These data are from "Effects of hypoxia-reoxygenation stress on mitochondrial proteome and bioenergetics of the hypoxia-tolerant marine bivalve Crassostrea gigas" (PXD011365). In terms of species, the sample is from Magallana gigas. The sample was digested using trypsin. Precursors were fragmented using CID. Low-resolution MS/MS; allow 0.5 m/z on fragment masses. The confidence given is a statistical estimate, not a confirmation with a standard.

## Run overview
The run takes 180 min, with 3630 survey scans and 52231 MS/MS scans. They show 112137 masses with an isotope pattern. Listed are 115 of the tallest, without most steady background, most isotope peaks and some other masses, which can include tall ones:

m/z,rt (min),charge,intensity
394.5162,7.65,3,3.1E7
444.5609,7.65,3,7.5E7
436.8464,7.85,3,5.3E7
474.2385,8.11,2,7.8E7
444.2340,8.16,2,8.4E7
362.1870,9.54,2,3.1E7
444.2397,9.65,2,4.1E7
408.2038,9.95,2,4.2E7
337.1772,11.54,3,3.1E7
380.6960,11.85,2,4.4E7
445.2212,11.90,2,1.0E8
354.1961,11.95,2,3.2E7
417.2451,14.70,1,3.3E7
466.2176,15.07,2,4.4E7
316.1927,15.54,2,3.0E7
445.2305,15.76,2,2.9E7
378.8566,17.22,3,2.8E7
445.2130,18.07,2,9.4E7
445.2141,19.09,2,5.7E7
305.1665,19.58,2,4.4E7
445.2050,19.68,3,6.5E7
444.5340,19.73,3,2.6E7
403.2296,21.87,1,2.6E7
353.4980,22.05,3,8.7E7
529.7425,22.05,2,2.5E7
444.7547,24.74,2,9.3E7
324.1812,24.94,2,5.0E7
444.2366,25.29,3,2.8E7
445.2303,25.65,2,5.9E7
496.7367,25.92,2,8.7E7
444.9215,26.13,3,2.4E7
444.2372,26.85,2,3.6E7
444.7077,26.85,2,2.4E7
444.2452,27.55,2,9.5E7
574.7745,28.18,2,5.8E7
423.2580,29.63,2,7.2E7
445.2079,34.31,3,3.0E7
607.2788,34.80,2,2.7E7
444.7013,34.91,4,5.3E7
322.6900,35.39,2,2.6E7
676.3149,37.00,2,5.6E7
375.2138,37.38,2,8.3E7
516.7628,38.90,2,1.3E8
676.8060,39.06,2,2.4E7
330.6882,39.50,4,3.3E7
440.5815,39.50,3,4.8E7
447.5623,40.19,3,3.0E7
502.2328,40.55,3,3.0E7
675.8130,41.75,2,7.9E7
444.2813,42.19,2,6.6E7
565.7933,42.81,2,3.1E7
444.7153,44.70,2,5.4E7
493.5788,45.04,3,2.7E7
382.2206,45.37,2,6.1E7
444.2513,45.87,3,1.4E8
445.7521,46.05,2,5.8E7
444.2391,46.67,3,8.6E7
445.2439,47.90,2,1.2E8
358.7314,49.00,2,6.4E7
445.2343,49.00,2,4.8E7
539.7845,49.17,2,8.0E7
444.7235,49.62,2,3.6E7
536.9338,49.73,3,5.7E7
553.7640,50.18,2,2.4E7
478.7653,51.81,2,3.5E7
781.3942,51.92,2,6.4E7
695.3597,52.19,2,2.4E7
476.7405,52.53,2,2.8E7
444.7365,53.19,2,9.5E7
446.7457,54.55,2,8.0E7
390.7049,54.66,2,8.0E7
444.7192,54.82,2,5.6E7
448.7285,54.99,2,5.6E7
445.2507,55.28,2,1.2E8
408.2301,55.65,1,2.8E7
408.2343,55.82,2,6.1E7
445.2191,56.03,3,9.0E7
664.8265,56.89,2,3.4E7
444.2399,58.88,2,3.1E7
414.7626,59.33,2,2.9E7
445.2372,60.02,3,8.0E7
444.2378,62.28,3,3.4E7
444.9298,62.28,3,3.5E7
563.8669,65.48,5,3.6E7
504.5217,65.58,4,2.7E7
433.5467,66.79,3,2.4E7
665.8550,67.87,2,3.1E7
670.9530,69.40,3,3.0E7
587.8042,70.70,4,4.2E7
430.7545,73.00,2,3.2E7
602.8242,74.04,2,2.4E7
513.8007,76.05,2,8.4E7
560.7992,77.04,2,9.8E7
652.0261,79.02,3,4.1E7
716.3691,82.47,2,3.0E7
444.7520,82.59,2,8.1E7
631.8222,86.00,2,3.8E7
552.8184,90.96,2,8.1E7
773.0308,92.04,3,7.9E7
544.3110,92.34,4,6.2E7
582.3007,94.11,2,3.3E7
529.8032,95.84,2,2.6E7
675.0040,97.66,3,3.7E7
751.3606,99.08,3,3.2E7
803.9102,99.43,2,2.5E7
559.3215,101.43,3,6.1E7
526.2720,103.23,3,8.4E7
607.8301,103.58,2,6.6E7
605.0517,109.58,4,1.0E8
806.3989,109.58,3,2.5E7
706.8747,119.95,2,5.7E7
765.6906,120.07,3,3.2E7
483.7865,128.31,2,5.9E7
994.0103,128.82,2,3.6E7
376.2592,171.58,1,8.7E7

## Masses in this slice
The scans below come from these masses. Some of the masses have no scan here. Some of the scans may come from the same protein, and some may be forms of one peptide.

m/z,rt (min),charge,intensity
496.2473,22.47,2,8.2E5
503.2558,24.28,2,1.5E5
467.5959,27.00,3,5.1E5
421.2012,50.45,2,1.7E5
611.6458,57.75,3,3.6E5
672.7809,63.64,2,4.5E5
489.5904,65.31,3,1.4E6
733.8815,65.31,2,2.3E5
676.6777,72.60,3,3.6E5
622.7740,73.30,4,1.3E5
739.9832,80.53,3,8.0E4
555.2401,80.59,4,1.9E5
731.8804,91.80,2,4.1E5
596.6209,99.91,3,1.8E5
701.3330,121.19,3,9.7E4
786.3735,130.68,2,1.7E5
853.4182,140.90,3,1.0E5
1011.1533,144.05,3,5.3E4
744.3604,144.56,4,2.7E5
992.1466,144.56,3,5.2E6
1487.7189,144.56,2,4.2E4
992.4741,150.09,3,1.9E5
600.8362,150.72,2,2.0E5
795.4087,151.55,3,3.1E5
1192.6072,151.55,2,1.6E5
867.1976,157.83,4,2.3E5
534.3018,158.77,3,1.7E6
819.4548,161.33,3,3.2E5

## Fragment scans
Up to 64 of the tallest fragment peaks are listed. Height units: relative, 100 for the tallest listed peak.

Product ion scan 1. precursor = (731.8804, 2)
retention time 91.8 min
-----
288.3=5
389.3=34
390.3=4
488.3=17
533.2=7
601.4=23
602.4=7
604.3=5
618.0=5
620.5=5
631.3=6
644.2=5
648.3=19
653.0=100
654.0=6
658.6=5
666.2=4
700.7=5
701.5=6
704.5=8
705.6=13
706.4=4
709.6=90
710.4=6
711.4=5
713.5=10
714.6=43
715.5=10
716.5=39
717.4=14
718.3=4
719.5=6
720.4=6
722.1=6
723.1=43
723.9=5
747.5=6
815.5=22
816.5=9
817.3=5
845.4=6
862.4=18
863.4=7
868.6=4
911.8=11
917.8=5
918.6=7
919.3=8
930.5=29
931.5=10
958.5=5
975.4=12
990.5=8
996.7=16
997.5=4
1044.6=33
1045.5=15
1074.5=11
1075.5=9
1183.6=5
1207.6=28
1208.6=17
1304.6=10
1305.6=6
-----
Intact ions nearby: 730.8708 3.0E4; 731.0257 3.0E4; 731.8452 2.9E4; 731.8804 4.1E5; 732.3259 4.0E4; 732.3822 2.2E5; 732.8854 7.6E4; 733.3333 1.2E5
Annotation:
ion	m/z
y2 +IR	288.3
y3 +T	389.3
y4 +V	488.3
y5 +L	601.4
y6 +D	716.5
y7 +V	815.5
y8 +D	930.5
y9 +N	1044.6
y10 +Y	1207.6
y10^2	604.3
y11 +P	1304.6
y11^2	653.0
b4	533.2
b5 +D	648.3
b7 +VD	862.4
b8 +L	975.4
b9 +V	1074.5
b5-NH3	631.3
b7-NH3	845.4
b8-NH3	958.5
prec-H2O^2	723.1
y3 iso1	390.3
y5 iso1	602.4
y6 iso1	717.4
y7 iso1	816.5
b7 iso1	863.4
y8 iso1	931.5
y9 iso1	1045.5
b9 iso1	1075.5
y10 iso1	1208.6
y11 iso1	1305.6
Sequence: (+57.02)-TPYNDVDLVTIR
Confidence in the match: 0.85
Protein: Isocitrate dehydrogenase [NAD] subunit, mitochondrial (CGI_10019894, K1Q9G3, Magallana gigas)

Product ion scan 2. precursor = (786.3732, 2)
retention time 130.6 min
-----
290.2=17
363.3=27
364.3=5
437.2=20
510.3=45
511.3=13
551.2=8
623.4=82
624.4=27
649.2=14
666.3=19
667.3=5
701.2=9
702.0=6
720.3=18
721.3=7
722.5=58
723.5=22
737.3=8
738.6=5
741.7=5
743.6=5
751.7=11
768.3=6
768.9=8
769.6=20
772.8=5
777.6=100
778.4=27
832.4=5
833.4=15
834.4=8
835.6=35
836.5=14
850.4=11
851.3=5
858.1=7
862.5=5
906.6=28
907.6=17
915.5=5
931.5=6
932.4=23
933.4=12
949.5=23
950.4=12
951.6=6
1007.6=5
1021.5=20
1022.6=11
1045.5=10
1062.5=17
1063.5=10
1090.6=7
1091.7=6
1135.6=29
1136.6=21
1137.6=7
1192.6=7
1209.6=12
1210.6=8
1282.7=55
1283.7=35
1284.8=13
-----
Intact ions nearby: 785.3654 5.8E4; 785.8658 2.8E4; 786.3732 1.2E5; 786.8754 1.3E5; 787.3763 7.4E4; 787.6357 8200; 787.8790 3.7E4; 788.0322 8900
Annotation:
ion	m/z
y3 +SEK	363.3
y4 +F	510.3
y5 +L	623.4
y6 +V	722.5
y7 +L	835.6
y8 +A	906.6
y9 +D	1021.5
y10 +N	1135.6
y11 +F	1282.7
b2 +C(+57.02)E	290.2
b3 +F	437.2
b4 +N	551.2
b5 +D	666.3
b6 +A	737.3
b7 +L	850.4
b8 +V	949.5
b9 +L	1062.5
b10 +F	1209.6
b5-NH3	649.2
b6-NH3	720.3
b7-H2O	832.4
b7-NH3	833.4
b8-H2O	931.5
b8-NH3	932.4
b9-NH3	1045.5
b10-NH3	1192.6
prec-H2O^2	777.6
y3 iso1	364.3
y4 iso1	511.3
y5 iso1	624.4
b5 iso1	667.3
b6-NH3 iso1	721.3
y6 iso1	723.5
b7-NH3 iso1	834.4
y7 iso1	836.5
b7 iso1	851.3
y8 iso1	907.6
b8-NH3 iso1	933.4
b8 iso1	950.4
y9 iso1	1022.6
b9 iso1	1063.5
y10 iso1	1136.6
b10 iso1	1210.6
y11 iso1	1283.7
Sequence: C(+57.02)EFNDALVLFSEK
Confidence in the match: 0.99
Protein: Heat shock protein 60 (A0A8W8MC43, Magallana gigas)

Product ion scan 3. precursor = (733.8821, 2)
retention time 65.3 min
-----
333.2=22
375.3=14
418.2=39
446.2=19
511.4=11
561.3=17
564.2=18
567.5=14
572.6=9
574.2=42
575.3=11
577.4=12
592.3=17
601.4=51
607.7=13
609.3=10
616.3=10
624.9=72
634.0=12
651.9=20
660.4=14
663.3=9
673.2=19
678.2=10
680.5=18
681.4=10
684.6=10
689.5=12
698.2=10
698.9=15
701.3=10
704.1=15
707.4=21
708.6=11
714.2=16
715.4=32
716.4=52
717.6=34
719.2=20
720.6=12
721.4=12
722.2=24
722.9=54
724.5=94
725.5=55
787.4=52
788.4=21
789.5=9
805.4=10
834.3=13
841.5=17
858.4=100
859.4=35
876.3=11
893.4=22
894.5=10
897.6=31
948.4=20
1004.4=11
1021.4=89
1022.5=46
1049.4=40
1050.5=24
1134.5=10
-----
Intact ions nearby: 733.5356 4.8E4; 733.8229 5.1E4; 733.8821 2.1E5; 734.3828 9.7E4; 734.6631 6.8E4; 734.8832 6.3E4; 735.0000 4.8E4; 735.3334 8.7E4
Annotation:
ion	m/z
y3 +PC(+71.04)K	418.2
y4 +R	574.2
y5 +V	673.2
y6 +N	787.4
y7 +A	858.4
y8 +Y	1021.4
y8^2	511.4
y9 +L	1134.5
y10^2 +N	624.9
b3 +AFN	333.2
b4 +L	446.2
b5 +Y	609.3
b8 +ANV	893.4
b9 +R	1049.4
y8-NH3	1004.4
b6-NH3	663.3
b8-NH3	876.3
prec-H2O^2	724.5
y4 iso1	575.3
y6 iso1	788.4
y7 iso1	859.4
b8 iso1	894.5
y8 iso1	1022.5
b9 iso1	1050.5
Sequence: AFNLYANVRPC(+71.04)K
Confidence in the match: 0.75
Protein: Isocitrate dehydrogenase [NAD] subunit, mitochondrial (CGI_10019894, K1Q9G3, Magallana gigas), if the peptide is right

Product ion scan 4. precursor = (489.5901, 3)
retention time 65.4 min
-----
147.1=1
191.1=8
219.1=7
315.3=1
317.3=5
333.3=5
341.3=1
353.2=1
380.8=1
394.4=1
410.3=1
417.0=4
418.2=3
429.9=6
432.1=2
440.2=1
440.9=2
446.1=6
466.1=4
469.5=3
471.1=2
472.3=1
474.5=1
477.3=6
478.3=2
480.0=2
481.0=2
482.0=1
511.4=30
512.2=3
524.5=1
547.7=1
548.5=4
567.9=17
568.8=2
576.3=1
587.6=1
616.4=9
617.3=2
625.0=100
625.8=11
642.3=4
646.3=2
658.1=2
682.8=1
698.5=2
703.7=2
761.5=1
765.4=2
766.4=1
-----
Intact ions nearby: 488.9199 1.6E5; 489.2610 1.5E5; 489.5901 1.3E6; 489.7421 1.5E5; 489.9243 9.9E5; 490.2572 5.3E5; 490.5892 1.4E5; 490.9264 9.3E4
Annotation:
ion	m/z
y7^2	429.9
y8^2 +Y	511.4
y9^2 +L	567.9
y10^2 +N	625.0
y10^3	417.0
y11^3 +F	466.1
b2 +AF	219.1
b3 +N	333.3
b4 +L	446.1
y10-NH3^2	616.4
a2	191.1
Sequence: AFNLYANVRPC(+71.04)K
Confidence in the match: 0.70
Protein: Isocitrate dehydrogenase [NAD] subunit, mitochondrial (CGI_10019894, K1Q9G3, Magallana gigas), if the peptide is right

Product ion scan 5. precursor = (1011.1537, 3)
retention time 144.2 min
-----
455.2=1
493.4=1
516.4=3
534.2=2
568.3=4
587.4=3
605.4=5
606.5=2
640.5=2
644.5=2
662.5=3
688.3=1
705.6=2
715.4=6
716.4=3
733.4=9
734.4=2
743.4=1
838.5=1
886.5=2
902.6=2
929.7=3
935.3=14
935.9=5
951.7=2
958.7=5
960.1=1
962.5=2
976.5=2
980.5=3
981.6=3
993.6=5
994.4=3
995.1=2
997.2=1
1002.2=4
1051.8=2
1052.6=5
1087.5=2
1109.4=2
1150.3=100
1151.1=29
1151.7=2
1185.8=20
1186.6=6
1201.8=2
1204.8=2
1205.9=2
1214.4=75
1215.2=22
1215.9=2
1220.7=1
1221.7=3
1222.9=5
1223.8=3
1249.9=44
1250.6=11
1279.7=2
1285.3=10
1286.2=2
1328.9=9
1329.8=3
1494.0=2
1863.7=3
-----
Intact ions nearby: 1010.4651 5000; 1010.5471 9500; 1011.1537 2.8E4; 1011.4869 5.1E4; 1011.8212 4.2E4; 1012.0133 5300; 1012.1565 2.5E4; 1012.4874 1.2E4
Annotation:
ion	m/z
y20^2	1150.3
y21^2 +A	1185.8
y22^2 +G	1214.4
y23^2 +A	1249.9
y24^2 +A	1285.3
y25^2 +S	1328.9
y26^3 +F	935.3
b6	605.4
b7 +G	662.5
b8 +A	733.4
b10 +PV	929.7
b5-H2O	516.4
b6-H2O	587.4
b8-H2O	715.4
b6 iso1	606.5
b8-H2O iso1	716.4
b8 iso1	734.4
Sequence: DIFSAAGAPVDWED(+57.02)VDVTPVKGPDGNFR
Confidence in the match: 0.10
Runners-up: DIFSAAGAPVDWEDVD(+57.02)VTPVKGPDGNFR [0.10]; DIFSAAGAPVDWEDVDVTPVK(+57.02)GPDGNFR [0.10]; DIFSAAGAPVDWE(+57.02)DVDVTPVKGPDGNFR [0.05]
Too few site-determining ions to place the modification firmly.
Protein: Isocitrate dehydrogenase [NAD] subunit, mitochondrial (CGI_10019894, K1Q9G3, Magallana gigas), if the peptide is right

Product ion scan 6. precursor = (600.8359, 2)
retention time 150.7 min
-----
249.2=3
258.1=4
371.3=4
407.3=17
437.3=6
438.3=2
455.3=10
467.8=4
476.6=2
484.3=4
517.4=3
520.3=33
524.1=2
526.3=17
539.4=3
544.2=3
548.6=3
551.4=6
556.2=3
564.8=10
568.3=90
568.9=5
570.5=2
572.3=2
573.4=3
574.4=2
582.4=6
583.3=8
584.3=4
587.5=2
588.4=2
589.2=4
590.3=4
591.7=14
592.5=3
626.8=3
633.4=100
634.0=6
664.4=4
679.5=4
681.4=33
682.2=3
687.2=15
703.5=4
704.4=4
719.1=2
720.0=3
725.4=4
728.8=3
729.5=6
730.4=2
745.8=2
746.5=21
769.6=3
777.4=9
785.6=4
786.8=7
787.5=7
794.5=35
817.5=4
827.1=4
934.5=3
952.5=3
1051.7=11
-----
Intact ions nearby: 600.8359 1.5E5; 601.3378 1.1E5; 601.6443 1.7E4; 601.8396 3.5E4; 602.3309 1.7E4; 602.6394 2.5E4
Annotation:
ion	m/z
y2 +VM	249.2
y4 +SA	407.3
y5 +L	520.3
y6 +L	633.4
y7 +L	746.5
y8 +A	817.5
b5	455.3
b6 +L	568.3
b7 +L	681.4
b8 +L	794.5
b10 +SA	952.5
b11 +V	1051.7
b5-H2O	437.3
b6-NH3	551.4
b7-NH3	664.4
b8-NH3	777.4
b10-H2O	934.5
prec-H2O^2	591.7
Sequence: ANPTALLLSAVM
Confidence in the match: 0.99
Protein: Isocitrate dehydrogenase [NAD] subunit, mitochondrial (CGI_10019894, K1Q9G3, Magallana gigas)

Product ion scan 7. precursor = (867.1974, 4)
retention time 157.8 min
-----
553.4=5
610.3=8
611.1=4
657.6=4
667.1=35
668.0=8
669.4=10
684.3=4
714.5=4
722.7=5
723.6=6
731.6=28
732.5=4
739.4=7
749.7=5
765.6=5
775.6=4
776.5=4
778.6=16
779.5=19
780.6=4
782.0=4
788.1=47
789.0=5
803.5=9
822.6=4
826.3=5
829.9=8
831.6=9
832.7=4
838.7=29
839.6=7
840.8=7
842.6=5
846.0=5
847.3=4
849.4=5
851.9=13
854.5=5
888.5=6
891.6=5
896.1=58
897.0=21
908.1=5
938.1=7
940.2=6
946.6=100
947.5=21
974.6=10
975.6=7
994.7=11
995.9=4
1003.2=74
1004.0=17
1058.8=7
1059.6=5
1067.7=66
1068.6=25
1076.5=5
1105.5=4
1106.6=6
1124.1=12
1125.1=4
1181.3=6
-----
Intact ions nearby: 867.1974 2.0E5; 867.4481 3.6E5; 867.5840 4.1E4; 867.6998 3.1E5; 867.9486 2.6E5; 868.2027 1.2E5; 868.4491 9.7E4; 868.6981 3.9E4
Annotation:
ion	m/z
y14^2	803.5
y16^2 +AN	896.1
y17^2 +T	946.6
y18^2 +I	1003.2
y19^2 +E	1067.7
y20^2 +L	1124.1
y21^2 +N	1181.3
y22^3 +M	831.6
b7	778.6
b9 +PV	974.6
b10 +M	1105.5
b11^2 +N	610.3
b12^2 +L	667.1
b13^2 +E	731.6
b15^2 +IT	838.7
b14^2 or y21^3	788.1
b15-NH3^2 or b15-H2O^2	829.9
b9 iso1	975.6
Sequence: ATLHLLEPVMNLEITANQDFSSTVLHDLSTR
Confidence in the match: 0.90
Protein: Tr-type G domain-containing protein (A0A8W8HV10, Magallana gigas)

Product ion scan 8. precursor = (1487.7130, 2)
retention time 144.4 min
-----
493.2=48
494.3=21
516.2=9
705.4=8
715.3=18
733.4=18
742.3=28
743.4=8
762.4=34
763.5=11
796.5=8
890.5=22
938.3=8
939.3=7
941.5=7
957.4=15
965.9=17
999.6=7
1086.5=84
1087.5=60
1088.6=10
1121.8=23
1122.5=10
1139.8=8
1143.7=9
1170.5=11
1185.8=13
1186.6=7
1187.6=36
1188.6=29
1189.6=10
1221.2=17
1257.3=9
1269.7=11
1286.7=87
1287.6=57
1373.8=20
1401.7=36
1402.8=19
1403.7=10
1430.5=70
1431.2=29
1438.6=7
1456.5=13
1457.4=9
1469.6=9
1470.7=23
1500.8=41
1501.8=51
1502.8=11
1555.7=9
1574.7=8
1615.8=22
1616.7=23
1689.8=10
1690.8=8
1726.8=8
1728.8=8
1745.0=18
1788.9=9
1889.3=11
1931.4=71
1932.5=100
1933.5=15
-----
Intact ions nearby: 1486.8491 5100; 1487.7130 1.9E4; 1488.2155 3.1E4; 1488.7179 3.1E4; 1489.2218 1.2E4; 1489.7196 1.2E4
Annotation:
ion	m/z
y4	493.2
y7 +GPD	762.4
y8 +K	890.5
y10 +PV	1086.5
y11 +T	1187.6
y12 +V	1286.7
y13 +D	1401.7
y14 +V	1500.8
y15 +D	1615.8
y16 +E	1745.0
y20^2	1121.8
y22^2 +GA	1185.8
y23^2 +A	1221.2
y26^2 +FSA	1373.8
y27^2 +I	1430.5
b8	733.4
y11-NH3	1170.5
y12-NH3	1269.7
y16-H2O	1726.8
b5-H2O	516.2
b8-H2O	715.3
b15-H2O	1555.7
y6 or a8	705.4
y4 iso1	494.3
y7 iso1	763.5
y10 iso1	1087.5
y11 iso1	1188.6
y12 iso1	1287.6
y13 iso1	1402.8
y15 iso1	1616.7
Sequence: DIFSAAGAPVDWEDVDVTPVKGPDGNFR
Confidence in the match: 0.99
Protein: Isocitrate dehydrogenase [NAD] subunit, mitochondrial (CGI_10019894, K1Q9G3, Magallana gigas)

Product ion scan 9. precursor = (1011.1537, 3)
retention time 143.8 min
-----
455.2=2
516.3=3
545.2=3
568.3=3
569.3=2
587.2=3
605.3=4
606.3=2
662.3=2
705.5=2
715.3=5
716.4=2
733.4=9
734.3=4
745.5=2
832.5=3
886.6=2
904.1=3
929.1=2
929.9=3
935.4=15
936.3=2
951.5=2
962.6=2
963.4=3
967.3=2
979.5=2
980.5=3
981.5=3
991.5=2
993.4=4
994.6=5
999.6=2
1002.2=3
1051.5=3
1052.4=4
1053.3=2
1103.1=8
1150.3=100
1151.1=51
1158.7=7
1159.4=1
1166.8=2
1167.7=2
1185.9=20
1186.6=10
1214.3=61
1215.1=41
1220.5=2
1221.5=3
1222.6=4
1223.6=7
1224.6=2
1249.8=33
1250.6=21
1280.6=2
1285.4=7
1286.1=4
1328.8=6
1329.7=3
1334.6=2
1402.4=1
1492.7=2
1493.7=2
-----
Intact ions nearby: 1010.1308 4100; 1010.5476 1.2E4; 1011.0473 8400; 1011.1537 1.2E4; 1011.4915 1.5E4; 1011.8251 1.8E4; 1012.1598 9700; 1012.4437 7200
Annotation:
ion	m/z
y17^2	994.6
y20^2 +PVD	1150.3
y21^2 +A	1185.9
y22^2 +G	1214.3
y23^2 +A	1249.8
y24^2 +A	1285.4
y25^2 +S	1328.8
y26^3 +F	935.4
b6	605.3
b7 +G	662.3
b8 +A	733.4
b19^2	993.4
b5-H2O	516.3
b6-H2O	587.2
b8-H2O	715.3
b6 iso1	606.3
b8-H2O iso1	716.4
b8 iso1	734.3
Sequence: DIFSAAGAPVDWEDVDVTPVK(+57.02)GPDGNFR
Confidence in the match: 0.15
Runners-up: DIFSAAGAPVDWED(+57.02)VDVTPVKGPDGNFR [0.05]; DIFSAAGAPVDWEDVD(+57.02)VTPVKGPDGNFR [0.05]; DIFSAAGAPVDWE(+57.02)DVDVTPVKGPDGNFR [0.05]
Too few site-determining ions to place the modification firmly.
Protein: Isocitrate dehydrogenase [NAD] subunit, mitochondrial (CGI_10019894, K1Q9G3, Magallana gigas), if the peptide is right

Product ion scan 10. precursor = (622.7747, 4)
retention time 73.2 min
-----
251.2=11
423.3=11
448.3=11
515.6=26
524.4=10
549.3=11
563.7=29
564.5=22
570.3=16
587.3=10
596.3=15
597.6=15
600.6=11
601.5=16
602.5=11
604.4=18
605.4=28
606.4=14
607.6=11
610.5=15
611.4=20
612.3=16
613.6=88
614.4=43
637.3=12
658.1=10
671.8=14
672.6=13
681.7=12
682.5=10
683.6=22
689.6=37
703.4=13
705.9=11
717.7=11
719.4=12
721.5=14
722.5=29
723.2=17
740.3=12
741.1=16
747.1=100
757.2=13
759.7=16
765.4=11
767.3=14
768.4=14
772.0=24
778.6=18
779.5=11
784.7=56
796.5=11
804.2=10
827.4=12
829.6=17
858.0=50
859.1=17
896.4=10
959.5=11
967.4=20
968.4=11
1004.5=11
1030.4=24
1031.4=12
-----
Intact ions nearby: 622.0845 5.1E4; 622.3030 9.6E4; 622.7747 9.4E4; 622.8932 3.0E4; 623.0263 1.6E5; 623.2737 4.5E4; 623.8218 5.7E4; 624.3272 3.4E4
Annotation:
ion	m/z
y5	703.4
y10^2	671.8
y11^2 +V	721.5
y12^2 +T	772.0
y13^2 +D	829.6
y14^2 +G	858.0
y17^3 +VDH	689.6
y19^3 +GD	747.1
y20^3 +L	784.7
b2 +HL	251.2
b4 +GD	423.3
b6 +VD	637.3
b10^2	524.4
b13^2 +VTD	681.7
Sequence: HLGDVDHGDTVTDYMEEERNR
Confidence in the match: 0.99
Protein: Tr-type G domain-containing protein (A0A8W8HV10, Magallana gigas)

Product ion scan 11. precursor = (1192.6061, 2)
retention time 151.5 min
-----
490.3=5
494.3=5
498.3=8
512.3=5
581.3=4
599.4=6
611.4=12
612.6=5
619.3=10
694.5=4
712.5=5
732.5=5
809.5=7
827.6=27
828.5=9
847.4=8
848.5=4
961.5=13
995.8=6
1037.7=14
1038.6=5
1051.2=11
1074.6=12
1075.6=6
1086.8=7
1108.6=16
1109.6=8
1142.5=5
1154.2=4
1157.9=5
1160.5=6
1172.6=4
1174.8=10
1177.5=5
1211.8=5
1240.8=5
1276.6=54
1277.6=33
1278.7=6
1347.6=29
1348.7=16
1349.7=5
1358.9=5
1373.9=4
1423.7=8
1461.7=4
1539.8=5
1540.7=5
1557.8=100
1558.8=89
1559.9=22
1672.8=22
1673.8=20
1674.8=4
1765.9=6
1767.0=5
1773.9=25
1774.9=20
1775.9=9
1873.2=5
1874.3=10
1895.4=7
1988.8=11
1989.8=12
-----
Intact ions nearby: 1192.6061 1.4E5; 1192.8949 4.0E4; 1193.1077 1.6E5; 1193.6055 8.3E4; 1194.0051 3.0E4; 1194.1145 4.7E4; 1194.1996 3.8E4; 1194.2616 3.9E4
Annotation:
ion	m/z
y4	490.3
y5 +E	619.3
y6 +I	732.5
y7 +D	847.4
y8 +N	961.5
y9 +L	1074.6
y11 +SD	1276.6
y12 +A	1347.6
y14 +PL	1557.8
y15 +D	1672.8
y16 +T	1773.9
y19^2 +IDV	1051.2
y20^2 +A	1086.8
b5	512.3
b6 +V	611.4
b7 +T	712.5
b8 +D	827.6
b10 +PL	1037.7
b11 +A	1108.6
b14 +SDL	1423.7
b17 +NDI	1765.9
y10-NH3	1172.6
y14-H2O	1539.8
b5-H2O	494.3
b7-H2O	694.5
b8-H2O	809.5
b6 iso1	612.6
b8 iso1	828.5
y7 iso1	848.5
b10 iso1	1038.6
y9 iso1	1075.6
b11 iso1	1109.6
y11 iso1	1277.6
y12 iso1	1348.7
y14 iso1	1558.8
y15 iso1	1673.8
b17 iso1	1767.0
y16 iso1	1774.9
Sequence: VLAIDVTDPLASDLNDIEDVEK
Confidence in the match: 0.99
Protein: Inorganic pyrophosphatase (CGI_10027722, K1Q3F4, Magallana gigas)

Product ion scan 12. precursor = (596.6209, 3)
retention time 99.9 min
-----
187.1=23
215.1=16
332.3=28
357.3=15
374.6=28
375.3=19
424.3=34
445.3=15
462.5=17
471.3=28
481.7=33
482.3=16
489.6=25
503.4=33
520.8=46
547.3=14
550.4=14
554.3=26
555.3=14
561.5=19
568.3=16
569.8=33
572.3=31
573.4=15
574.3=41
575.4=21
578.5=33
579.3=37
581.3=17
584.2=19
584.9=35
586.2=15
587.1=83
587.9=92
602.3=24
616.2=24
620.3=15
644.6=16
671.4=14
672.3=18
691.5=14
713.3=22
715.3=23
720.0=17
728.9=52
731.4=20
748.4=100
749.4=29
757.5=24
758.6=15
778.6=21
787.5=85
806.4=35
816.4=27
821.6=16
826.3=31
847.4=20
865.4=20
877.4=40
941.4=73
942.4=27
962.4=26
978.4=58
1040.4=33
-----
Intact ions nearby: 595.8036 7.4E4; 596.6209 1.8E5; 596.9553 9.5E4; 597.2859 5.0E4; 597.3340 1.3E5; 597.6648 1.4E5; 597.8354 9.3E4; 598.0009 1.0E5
Annotation:
ion	m/z
y3 +GQK	332.3
y4 +I	445.3
y6 +C(+57.02)E(+14.02)	748.4
y6^2	374.6
y7 +V	847.4
y7^2	424.3
y8 +D	962.4
y8^2	481.7
y10^2 +PL	587.1
y11^2 +D	644.6
y14^2 +GDN	787.5
b2 +TL	215.1
b6	616.2
b7 +P	713.3
b8 +L	826.3
b9 +D	941.4
b9^2	471.3
b10 +V	1040.4
b10^2	520.8
b12^2 +C(+57.02)E(+14.02)	672.3
b13^2 +I	728.9
b14^2 +G	757.5
b15^2 +Q	821.6
b13-H2O^2	720.0
a2	187.1
y6 iso1	749.4
b9 iso1	942.4
Sequence: TLGDNDPLDVC(+57.02)E(+14.02)IGQK
Confidence in the match: 0.90
Protein: Inorganic pyrophosphatase (CGI_10027722, K1Q3F4, Magallana gigas)

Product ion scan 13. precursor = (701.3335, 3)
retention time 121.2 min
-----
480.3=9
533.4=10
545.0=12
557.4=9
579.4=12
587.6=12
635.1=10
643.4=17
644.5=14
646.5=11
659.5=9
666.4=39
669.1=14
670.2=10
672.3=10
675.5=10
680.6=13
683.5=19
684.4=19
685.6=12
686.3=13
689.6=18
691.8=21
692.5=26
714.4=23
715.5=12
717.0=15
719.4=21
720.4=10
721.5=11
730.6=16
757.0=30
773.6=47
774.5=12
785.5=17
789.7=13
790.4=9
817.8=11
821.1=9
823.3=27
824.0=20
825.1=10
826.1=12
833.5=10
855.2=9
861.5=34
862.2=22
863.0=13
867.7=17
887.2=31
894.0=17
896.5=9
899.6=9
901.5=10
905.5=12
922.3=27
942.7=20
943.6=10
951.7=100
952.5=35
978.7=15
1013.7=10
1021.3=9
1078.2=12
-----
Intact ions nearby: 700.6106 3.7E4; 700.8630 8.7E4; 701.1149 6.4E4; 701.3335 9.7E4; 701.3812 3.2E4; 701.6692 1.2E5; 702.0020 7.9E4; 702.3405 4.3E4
Annotation:
ion	m/z
y3 +WFK	480.3
y4 +Y	643.4
y5 +A	714.4
y6 +A	785.5
y11^2	717.0
y12^2 +L	773.6
y14^2 +NI	887.2
y15^2 +E	951.7
b5	557.4
b10^2	579.4
b11^2 +C(+57.02)	659.5
b13^2 +AA	730.6
b16^2 +YWF	978.7
y5 iso1	715.5
Sequence: TVENILKDEDC(+57.02)AAYWFK
Confidence in the match: 0.99
Protein: Choline transporter-like protein (A0A8W8KWG6, Magallana gigas)

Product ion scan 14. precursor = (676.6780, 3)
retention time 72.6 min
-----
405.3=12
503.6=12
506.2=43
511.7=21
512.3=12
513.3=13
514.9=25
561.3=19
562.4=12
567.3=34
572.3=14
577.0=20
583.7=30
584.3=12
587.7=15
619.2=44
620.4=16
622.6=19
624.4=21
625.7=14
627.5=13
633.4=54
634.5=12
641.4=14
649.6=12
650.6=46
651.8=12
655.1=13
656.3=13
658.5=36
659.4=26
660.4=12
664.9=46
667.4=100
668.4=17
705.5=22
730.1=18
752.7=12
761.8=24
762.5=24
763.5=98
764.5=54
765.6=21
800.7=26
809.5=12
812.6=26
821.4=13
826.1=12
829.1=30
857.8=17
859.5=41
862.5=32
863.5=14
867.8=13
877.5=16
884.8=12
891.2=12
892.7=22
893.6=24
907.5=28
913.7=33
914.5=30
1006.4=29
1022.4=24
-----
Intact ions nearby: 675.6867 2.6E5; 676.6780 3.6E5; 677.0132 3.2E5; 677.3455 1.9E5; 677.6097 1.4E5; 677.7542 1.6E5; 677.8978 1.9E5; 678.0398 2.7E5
Annotation:
ion	m/z
y3 +ETR	405.3
y4 +T	506.2
y5 +L	619.2
y7 +SG	763.5
y8 +V	862.5
y9 +C(+57.02)	1022.4
y9^2	511.7
y10^2 +V	561.3
b10	1006.4
b12^2 +C(+57.02)V	633.4
b14^2 +SG	705.5
b15^2 +L	761.8
b16^2 +T	812.6
b9 or y17^2	907.5
y5 iso1	620.4
y7 iso1	764.5
y8 iso1	863.5
Sequence: ITAAHQGDIVC(+57.02)VSGLTETR
Confidence in the match: 0.90
Protein: Tr-type G domain-containing protein (A0A8W8HV10, Magallana gigas)

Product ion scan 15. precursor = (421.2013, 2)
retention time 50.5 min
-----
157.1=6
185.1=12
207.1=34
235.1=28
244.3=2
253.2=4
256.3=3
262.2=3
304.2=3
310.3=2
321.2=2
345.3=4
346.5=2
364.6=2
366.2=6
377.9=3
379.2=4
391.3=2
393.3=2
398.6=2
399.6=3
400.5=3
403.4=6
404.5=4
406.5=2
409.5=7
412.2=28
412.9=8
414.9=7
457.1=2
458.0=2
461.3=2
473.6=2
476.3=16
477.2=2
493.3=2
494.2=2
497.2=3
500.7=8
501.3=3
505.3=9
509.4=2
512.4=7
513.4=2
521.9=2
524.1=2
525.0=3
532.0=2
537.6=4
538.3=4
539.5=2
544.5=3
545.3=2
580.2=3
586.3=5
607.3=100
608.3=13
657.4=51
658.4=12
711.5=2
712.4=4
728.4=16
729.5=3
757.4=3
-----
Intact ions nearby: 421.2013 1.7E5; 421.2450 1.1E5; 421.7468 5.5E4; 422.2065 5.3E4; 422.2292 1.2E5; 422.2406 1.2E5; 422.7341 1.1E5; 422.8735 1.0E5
Annotation:
ion	m/z
y2 +PK	244.3
y3 +T	345.3
y4 +M	476.3
y5 +M	607.3
b2 +SF	235.1
b3 +M	366.2
b4 +M	497.2
b5-H2O	580.2
a2	207.1
prec-H2O^2	412.2
y4 iso1	477.2
y5 iso1	608.3
Sequence: SFMMTPK
Confidence in the match: 0.99
Protein: Tr-type G domain-containing protein (A0A8W8HV10, Magallana gigas)

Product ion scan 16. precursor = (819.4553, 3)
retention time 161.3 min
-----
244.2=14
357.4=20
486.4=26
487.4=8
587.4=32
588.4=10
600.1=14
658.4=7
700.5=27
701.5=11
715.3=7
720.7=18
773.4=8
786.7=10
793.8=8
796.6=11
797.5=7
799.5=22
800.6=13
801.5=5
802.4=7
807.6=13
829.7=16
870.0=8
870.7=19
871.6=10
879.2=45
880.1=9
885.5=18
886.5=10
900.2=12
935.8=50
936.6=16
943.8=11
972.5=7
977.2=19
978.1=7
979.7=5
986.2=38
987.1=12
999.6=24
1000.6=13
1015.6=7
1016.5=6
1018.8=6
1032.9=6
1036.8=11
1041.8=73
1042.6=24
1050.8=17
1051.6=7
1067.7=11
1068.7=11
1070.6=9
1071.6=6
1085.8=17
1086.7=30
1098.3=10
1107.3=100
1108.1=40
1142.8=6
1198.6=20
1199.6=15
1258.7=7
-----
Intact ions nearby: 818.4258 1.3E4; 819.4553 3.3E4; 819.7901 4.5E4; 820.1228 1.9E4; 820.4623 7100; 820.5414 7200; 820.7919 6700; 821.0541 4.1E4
Annotation:
ion	m/z
y2 +PK	244.2
y3 +I	357.4
y4 +E	486.4
y5 +T	587.4
y6 +I	700.5
y7 +V	799.5
y8 +A	870.7
y9 +E	999.6
y10 +A	1070.6
y12 +ST	1258.7
y15^2 +SLL	786.7
y18^2 +GVA	900.2
y19^2 +S	943.8
y21^2 +DA	1036.8
y23^2 +IV	1142.8
b7	658.4
b8 +G	715.3
b10 +VA	885.5
b11 +S	972.5
b12 +L	1085.8
b13 +L	1198.6
b13^2	600.1
b18^2	829.7
b19^2 +V	879.2
b20^2 +I	935.8
b21^2 +T	986.2
b22^2 +E	1050.8
b23^2 +I	1107.3
b9-H2O	796.6
b16-H2O^2	720.7
b19-H2O^2	870.0
b21-H2O^2	977.2
b22-H2O^2	1041.8
b23-H2O^2	1098.3
y4 iso1	487.4
y5 iso1	588.4
y6 iso1	701.5
b9-H2O iso1	797.5
y7 iso1	800.6
b10 iso1	886.5
y9 iso1	1000.6
y10 iso1	1071.6
b13 iso1	1199.6
Sequence: TAIVDASGVASLLSTAEAVITEIPK
Confidence in the match: 0.99
Protein: Heat shock protein 60 (A0A8W8MC43, Magallana gigas)

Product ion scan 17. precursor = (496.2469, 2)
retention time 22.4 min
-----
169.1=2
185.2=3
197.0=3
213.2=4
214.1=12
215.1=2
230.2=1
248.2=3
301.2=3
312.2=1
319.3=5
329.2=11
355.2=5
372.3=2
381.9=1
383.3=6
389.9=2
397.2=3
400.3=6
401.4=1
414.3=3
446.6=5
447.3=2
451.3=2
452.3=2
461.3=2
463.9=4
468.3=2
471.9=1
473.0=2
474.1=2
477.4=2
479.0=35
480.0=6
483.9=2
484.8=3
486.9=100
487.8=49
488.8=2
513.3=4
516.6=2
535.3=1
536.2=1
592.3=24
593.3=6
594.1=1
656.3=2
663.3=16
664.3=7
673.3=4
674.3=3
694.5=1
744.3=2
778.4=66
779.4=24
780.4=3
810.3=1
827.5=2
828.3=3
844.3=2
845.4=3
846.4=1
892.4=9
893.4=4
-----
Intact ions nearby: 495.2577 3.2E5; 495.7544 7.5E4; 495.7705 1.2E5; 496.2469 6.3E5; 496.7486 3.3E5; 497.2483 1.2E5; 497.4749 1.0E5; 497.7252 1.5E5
Annotation:
ion	m/z
y2 +TK	248.2
y3 +A	319.3
y4 +C(+57.02)	479.0
y5 +L	592.3
y6 +A	663.3
y7 +D	778.4
y8 +N	892.4
b2 +VN	214.1
b3 +D	329.2
b4 +A	400.3
b5 +L	513.3
b6 +C(+57.02)	673.3
b8 +AT	845.4
y4-H2O	461.3
b2-NH3	197.0
b4-NH3	383.3
b8-NH3	828.3
prec-H2O^2	486.9
b4 iso1	401.4
y4 iso1	480.0
y5 iso1	593.3
y6 iso1	664.3
y7 iso1	779.4
b8 iso1	846.4
y8 iso1	893.4
Sequence: VNDALC(+57.02)ATK
Confidence in the match: 0.99
Protein: Heat shock protein 60 (A0A8W8MC43, Magallana gigas)

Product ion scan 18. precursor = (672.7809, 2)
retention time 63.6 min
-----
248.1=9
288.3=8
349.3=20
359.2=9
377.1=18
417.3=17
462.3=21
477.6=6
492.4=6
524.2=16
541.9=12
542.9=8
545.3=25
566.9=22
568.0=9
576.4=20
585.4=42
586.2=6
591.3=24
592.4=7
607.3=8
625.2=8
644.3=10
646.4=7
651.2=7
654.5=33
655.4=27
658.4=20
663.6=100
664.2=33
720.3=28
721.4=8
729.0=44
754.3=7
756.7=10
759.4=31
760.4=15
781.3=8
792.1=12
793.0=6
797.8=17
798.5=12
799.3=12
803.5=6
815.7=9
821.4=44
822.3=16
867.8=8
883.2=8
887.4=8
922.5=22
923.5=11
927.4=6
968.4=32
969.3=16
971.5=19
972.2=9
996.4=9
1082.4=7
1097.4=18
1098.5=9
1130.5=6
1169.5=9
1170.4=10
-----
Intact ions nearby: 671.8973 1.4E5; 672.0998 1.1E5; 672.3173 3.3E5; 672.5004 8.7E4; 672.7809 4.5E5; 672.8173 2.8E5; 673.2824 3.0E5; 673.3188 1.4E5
Annotation:
ion	m/z
y2 +C(+71.04)R	349.3
y3 +I	462.3
y4 +E	591.3
y5 +E	720.3
y6 +T	821.4
y7 +F	968.4
y8 +E	1097.4
b2 +C(+57.02)S	248.1
b3 +E	377.1
b4 +F	524.2
b5 +T	625.2
b6 +E	754.3
b7 +E	883.2
b8 +I	996.4
b9 +C(+71.04)	1170.4
b3-H2O	359.2
b5-H2O	607.3
prec-H2O^2	663.6
y4 iso1	592.4
y5 iso1	721.4
y6 iso1	822.3
y7 iso1	969.3
y8 iso1	1098.5
Sequence: C(+57.02)SEFTEEIC(+71.04)R
Confidence in the match: 0.90
Protein: Isocitrate dehydrogenase [NAD] subunit, mitochondrial (CGI_10019894, K1Q9G3, Magallana gigas)

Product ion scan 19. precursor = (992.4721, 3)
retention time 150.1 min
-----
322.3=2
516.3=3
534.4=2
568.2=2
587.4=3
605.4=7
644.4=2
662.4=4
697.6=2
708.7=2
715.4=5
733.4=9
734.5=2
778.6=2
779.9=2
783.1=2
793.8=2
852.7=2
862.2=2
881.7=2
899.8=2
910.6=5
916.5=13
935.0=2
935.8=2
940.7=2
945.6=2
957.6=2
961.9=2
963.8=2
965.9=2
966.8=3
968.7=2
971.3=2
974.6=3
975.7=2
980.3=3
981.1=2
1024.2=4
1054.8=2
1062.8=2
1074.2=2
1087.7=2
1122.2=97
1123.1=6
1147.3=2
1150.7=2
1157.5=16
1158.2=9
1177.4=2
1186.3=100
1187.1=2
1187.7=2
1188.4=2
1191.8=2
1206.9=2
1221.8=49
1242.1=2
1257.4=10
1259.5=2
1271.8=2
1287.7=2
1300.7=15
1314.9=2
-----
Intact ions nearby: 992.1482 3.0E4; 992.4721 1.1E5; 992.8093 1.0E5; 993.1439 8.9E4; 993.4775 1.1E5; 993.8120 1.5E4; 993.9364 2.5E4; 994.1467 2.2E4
Against scan 8, the neutral mass is about 0.98 Da heavier. Recurring here: scan 8's b8, y20^2 and y22^2.
Annotation:
ion	m/z
y2 +FR	322.3
y17^2	966.8
y18^2 +D	1024.2
y20^2 +PV	1122.2
y21^2 +A	1157.5
y22^2 +G	1186.3
y23^2 +A	1221.8
y24^2 +A	1257.4
y25^2 +S	1300.7
y26^3 +F	916.5
b6	605.4
b7 +G	662.4
b8 +A	733.4
b5-H2O	516.3
b6-H2O	587.4
b8-H2O	715.4
b8 iso1	734.5
Sequence: DIFSAAGAPVDWEDVDVTPVKGPDGN(+0.98)FR
Confidence in the match: 0.70
Protein: Isocitrate dehydrogenase [NAD] subunit, mitochondrial (CGI_10019894, K1Q9G3, Magallana gigas), if the peptide is right

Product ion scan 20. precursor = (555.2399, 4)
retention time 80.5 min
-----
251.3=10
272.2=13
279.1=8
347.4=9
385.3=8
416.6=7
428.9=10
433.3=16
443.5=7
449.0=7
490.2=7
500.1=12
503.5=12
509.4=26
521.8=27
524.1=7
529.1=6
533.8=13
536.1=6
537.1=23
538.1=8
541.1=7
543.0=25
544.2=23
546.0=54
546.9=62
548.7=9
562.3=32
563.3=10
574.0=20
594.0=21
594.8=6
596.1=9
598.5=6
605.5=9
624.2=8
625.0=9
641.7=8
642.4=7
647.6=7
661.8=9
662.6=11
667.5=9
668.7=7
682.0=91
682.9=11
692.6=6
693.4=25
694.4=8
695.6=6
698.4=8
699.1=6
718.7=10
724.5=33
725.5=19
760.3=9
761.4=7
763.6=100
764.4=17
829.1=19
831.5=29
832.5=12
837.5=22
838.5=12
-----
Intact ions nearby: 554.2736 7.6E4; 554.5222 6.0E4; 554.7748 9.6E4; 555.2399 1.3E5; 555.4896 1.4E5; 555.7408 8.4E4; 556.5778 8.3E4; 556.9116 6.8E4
Relative to scan 10, the neutral mass is about 270.14 Da lighter. Recurring here: that scan's b2 and b13^2. Shifted by that mass: scan 10's y5 to 433.3 (y3 here).
Annotation:
ion	m/z
y3 +EER	433.3
y4 +E	562.3
y5 +M	693.4
y5^2	347.4
y6^2 +Y	428.9
b2 +HL	251.3
b8	831.5
b11^2 +DTV	574.0
b13^2 +TD	682.0
b14^2 +Y	763.6
b15^2 +M	829.1
y4 iso1	563.3
b8 iso1	832.5
Sequence: HLGDVDHGDTVTDYMEEER
Confidence in the match: 0.99
Protein: Tr-type G domain-containing protein (A0A8W8HV10, Magallana gigas)

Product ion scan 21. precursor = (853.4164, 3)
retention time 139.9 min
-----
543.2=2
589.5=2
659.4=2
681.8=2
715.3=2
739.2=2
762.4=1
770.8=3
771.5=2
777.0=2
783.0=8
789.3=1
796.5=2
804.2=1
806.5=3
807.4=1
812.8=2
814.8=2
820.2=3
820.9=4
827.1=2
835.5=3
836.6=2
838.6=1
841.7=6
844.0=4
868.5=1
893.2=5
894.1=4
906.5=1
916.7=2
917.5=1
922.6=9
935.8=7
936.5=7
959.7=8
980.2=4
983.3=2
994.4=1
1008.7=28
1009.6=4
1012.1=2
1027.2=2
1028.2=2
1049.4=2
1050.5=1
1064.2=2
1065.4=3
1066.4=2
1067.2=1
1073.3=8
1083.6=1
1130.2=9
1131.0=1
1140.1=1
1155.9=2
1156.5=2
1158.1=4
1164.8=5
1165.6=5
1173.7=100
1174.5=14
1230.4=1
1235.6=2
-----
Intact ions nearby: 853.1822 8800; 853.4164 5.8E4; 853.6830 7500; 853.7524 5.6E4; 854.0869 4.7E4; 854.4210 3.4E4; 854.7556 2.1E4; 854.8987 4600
Annotation:
ion	m/z
y6	659.4
y7 +F	806.5
y16^2	922.6
y17^2 +D	980.2
y18^2 +G	1008.7
y19^2 +E	1073.3
y20^2 +N	1130.2
y21^2 +S	1173.7
b7	715.3
b10-NH3	1065.4
y7 iso1	807.4
b10-NH3 iso1	1066.4
Sequence: VISNEGDFGYDALKNEFGNLVEK
Confidence in the match: 0.99
Protein: Heat shock protein 60 (A0A8W8MC43, Magallana gigas)

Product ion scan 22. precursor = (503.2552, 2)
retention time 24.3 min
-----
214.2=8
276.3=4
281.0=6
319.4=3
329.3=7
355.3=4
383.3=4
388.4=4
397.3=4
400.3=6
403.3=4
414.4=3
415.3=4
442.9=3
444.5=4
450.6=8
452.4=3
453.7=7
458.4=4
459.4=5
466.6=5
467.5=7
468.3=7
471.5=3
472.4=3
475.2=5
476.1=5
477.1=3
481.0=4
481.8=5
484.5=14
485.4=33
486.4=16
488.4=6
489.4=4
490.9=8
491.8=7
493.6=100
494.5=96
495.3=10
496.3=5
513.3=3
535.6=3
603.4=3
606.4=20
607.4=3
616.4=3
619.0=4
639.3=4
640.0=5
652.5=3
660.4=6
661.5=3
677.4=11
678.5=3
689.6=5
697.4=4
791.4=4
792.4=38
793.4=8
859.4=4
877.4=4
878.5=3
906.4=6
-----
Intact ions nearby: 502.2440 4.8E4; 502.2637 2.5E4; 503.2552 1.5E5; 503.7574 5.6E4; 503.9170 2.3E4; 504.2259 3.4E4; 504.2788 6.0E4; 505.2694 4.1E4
Compared with scan 17, this peptide measures about 14.02 Da heavier. Shared peaks include scan 17's b2, b3, b4, b5 and y3. Shifted by that mass: that scan's b8 to 859.4, y5 to 606.4, y6 to 677.4, y7 to 792.4, y8 to 906.4.
Annotation:
ion	m/z
y3 +ATK	319.4
y5 +LC(+71.04)	606.4
y6 +A	677.4
y7 +D	792.4
y8 +N	906.4
b2 +VN	214.2
b3 +D	329.3
b4 +A	400.3
b5 +L	513.3
b8 +C(+71.04)AT	859.4
y6-NH3	660.4
b4-NH3	383.3
y5 iso1	607.4
y6-NH3 iso1	661.5
y6 iso1	678.5
y7 iso1	793.4
Sequence: VNDALC(+71.04)ATK
Confidence in the match: 0.70
Protein: Heat shock protein 60 (A0A8W8MC43, Magallana gigas), if the peptide is right

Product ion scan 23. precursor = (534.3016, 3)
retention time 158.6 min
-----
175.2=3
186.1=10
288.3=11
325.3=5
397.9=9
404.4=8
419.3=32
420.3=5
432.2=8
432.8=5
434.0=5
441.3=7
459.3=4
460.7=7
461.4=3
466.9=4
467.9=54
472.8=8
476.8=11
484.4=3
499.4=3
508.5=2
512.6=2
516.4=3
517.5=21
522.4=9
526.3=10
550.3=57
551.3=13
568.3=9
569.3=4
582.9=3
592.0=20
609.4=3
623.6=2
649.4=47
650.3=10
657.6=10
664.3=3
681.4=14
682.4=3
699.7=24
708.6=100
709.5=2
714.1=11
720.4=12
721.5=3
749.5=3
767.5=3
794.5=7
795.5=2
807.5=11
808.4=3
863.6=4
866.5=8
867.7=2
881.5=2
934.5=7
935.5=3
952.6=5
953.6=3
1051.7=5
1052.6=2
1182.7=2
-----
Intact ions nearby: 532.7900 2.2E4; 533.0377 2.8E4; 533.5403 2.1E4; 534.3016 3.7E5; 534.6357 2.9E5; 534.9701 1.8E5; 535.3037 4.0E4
Compared with scan 6, the neutral mass is about 400.23 Da heavier. Shared peaks include scan 6's b6, b7, b8, b10 and b11. Moved by the same mass: that scan's y2 to 649.4 (y5 here), y4 to 807.5 (y7 here).
Annotation:
ion	m/z
y1 +R	175.2
y2 +L	288.3
y3 +M	419.3
y4 +M	550.3
y5 +V	649.4
y5^2	325.3
y6 +A	720.4
y7 +S	807.5
y7^2	404.4
y8^2 +L	460.7
y11^2 +ALL	609.4
y13^2 +PT	708.6
b2 +AN	186.1
b6	568.3
b7 +L	681.4
b8 +L	794.5
b8^2	397.9
b9 +S	881.5
b9^2	441.3
b10 +A	952.6
b10^2	476.8
b11 +V	1051.7
b11^2	526.3
b12 +M	1182.7
b12^2	592.0
b13^2 +M	657.6
b14^2 +L	714.1
y13-H2O^2	699.7
b9-H2O	863.6
b9-H2O^2	432.2
b10-H2O	934.5
b10-H2O^2	467.9
b12-H2O^2	582.9
y9^2 or b11-H2O^2	517.5
y3 iso1	420.3
b6 iso1	569.3
y5 iso1	650.3
b7 iso1	682.4
y6 iso1	721.5
b8 iso1	795.5
y7 iso1	808.4
b10-H2O iso1	935.5
b10 iso1	953.6
b11 iso1	1052.6
Sequence: ANPTALLLSAVMMLR
Confidence in the match: 0.99
Protein: Isocitrate dehydrogenase [NAD] subunit, mitochondrial (CGI_10019894, K1Q9G3, Magallana gigas)

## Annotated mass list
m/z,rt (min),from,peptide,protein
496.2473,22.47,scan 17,VNDALC(+57.02)ATK,Heat shock protein 60 (A0A8W8MC43)
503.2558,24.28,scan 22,VNDALC(+71.04)ATK (uncertain),"Heat shock protein 60 (A0A8W8MC43), if the peptide is right"
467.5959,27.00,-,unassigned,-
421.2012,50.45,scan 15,SFMMTPK,Tr-type G domain-containing protein (A0A8W8HV10)
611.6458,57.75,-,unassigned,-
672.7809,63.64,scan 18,C(+57.02)SEFTEEIC(+71.04)R,"Isocitrate dehydrogenase [NAD] subunit, mitochondrial (K1Q9G3)"
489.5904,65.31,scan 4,AFNLYANVRPC(+71.04)K (uncertain),"Isocitrate dehydrogenase [NAD] subunit, mitochondrial (K1Q9G3), if the peptide is right"
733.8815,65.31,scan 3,AFNLYANVRPC(+71.04)K (uncertain),"Isocitrate dehydrogenase [NAD] subunit, mitochondrial (K1Q9G3), if the peptide is right"
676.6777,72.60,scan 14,ITAAHQGDIVC(+57.02)VSGLTETR,Tr-type G domain-containing protein (A0A8W8HV10)
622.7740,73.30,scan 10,HLGDVDHGDTVTDYMEEERNR,Tr-type G domain-containing protein (A0A8W8HV10)
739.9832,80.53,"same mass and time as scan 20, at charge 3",HLGDVDHGDTVTDYMEEER,Tr-type G domain-containing protein (A0A8W8HV10)
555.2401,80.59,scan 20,HLGDVDHGDTVTDYMEEER,Tr-type G domain-containing protein (A0A8W8HV10)
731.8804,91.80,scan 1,(+57.02)-TPYNDVDLVTIR,"Isocitrate dehydrogenase [NAD] subunit, mitochondrial (K1Q9G3)"
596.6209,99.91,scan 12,TLGDNDPLDVC(+57.02)E(+14.02)IGQK,Inorganic pyrophosphatase (K1Q3F4)
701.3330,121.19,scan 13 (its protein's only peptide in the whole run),TVENILKDEDC(+57.02)AAYWFK,Choline transporter-like protein (A0A8W8KWG6) (rests on one peptide)
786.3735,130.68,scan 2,C(+57.02)EFNDALVLFSEK,Heat shock protein 60 (A0A8W8MC43)
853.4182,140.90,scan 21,VISNEGDFGYDALKNEFGNLVEK,Heat shock protein 60 (A0A8W8MC43)
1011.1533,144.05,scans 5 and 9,DIFSAAGAPVDWEDVDVTPVK(+57.02)GPDGNFR (only a guess),"Isocitrate dehydrogenase [NAD] subunit, mitochondrial (K1Q9G3), if the peptide is right"
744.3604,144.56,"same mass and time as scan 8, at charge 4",DIFSAAGAPVDWEDVDVTPVKGPDGNFR,"Isocitrate dehydrogenase [NAD] subunit, mitochondrial (K1Q9G3)"
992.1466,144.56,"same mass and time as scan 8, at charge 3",DIFSAAGAPVDWEDVDVTPVKGPDGNFR,"Isocitrate dehydrogenase [NAD] subunit, mitochondrial (K1Q9G3)"
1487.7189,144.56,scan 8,DIFSAAGAPVDWEDVDVTPVKGPDGNFR,"Isocitrate dehydrogenase [NAD] subunit, mitochondrial (K1Q9G3)"
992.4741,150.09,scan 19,DIFSAAGAPVDWEDVDVTPVKGPDGN(+0.98)FR (uncertain),"Isocitrate dehydrogenase [NAD] subunit, mitochondrial (K1Q9G3), if the peptide is right"
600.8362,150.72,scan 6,ANPTALLLSAVM,"Isocitrate dehydrogenase [NAD] subunit, mitochondrial (K1Q9G3)"
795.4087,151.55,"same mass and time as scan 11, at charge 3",VLAIDVTDPLASDLNDIEDVEK,Inorganic pyrophosphatase (K1Q3F4)
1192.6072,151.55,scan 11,VLAIDVTDPLASDLNDIEDVEK,Inorganic pyrophosphatase (K1Q3F4)
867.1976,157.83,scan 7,ATLHLLEPVMNLEITANQDFSSTVLHDLSTR,Tr-type G domain-containing protein (A0A8W8HV10)
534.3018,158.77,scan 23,ANPTALLLSAVMMLR,"Isocitrate dehydrogenase [NAD] subunit, mitochondrial (K1Q9G3)"
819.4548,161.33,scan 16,TAIVDASGVASLLSTAEAVITEIPK,Heat shock protein 60 (A0A8W8MC43)

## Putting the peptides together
- Scans 1, 6, 8, 18 and 23: 5 peptides of Isocitrate dehydrogenase [NAD] subunit, mitochondrial (CGI_10019894, K1Q9G3, Magallana gigas). These scans cover residues 48-75, 131-142, 297-311 and 346-355 of its 361 residues. Scans 3, 4, 5, 9 and 19 may belong here too.
- Scans 2, 16, 17 and 21: 4 peptides of Heat shock protein 60 (A0A8W8MC43, Magallana gigas). These scans cover residues 234-246, 418-426, 491-513 and 524-548 of its 570 residues. Scan 22 may belong here too.
- Scans 7, 10, 14, 15 and 20: 5 peptides of Tr-type G domain-containing protein (A0A8W8HV10, Magallana gigas). These scans cover residues 70-90, 395-413, 597-603 and 666-696 of its 774 residues.
- Scans 11 and 12: 2 peptides of Inorganic pyrophosphatase (CGI_10027722, K1Q3F4, Magallana gigas). These scans cover residues 114-129 and 287-308 of its 426 residues.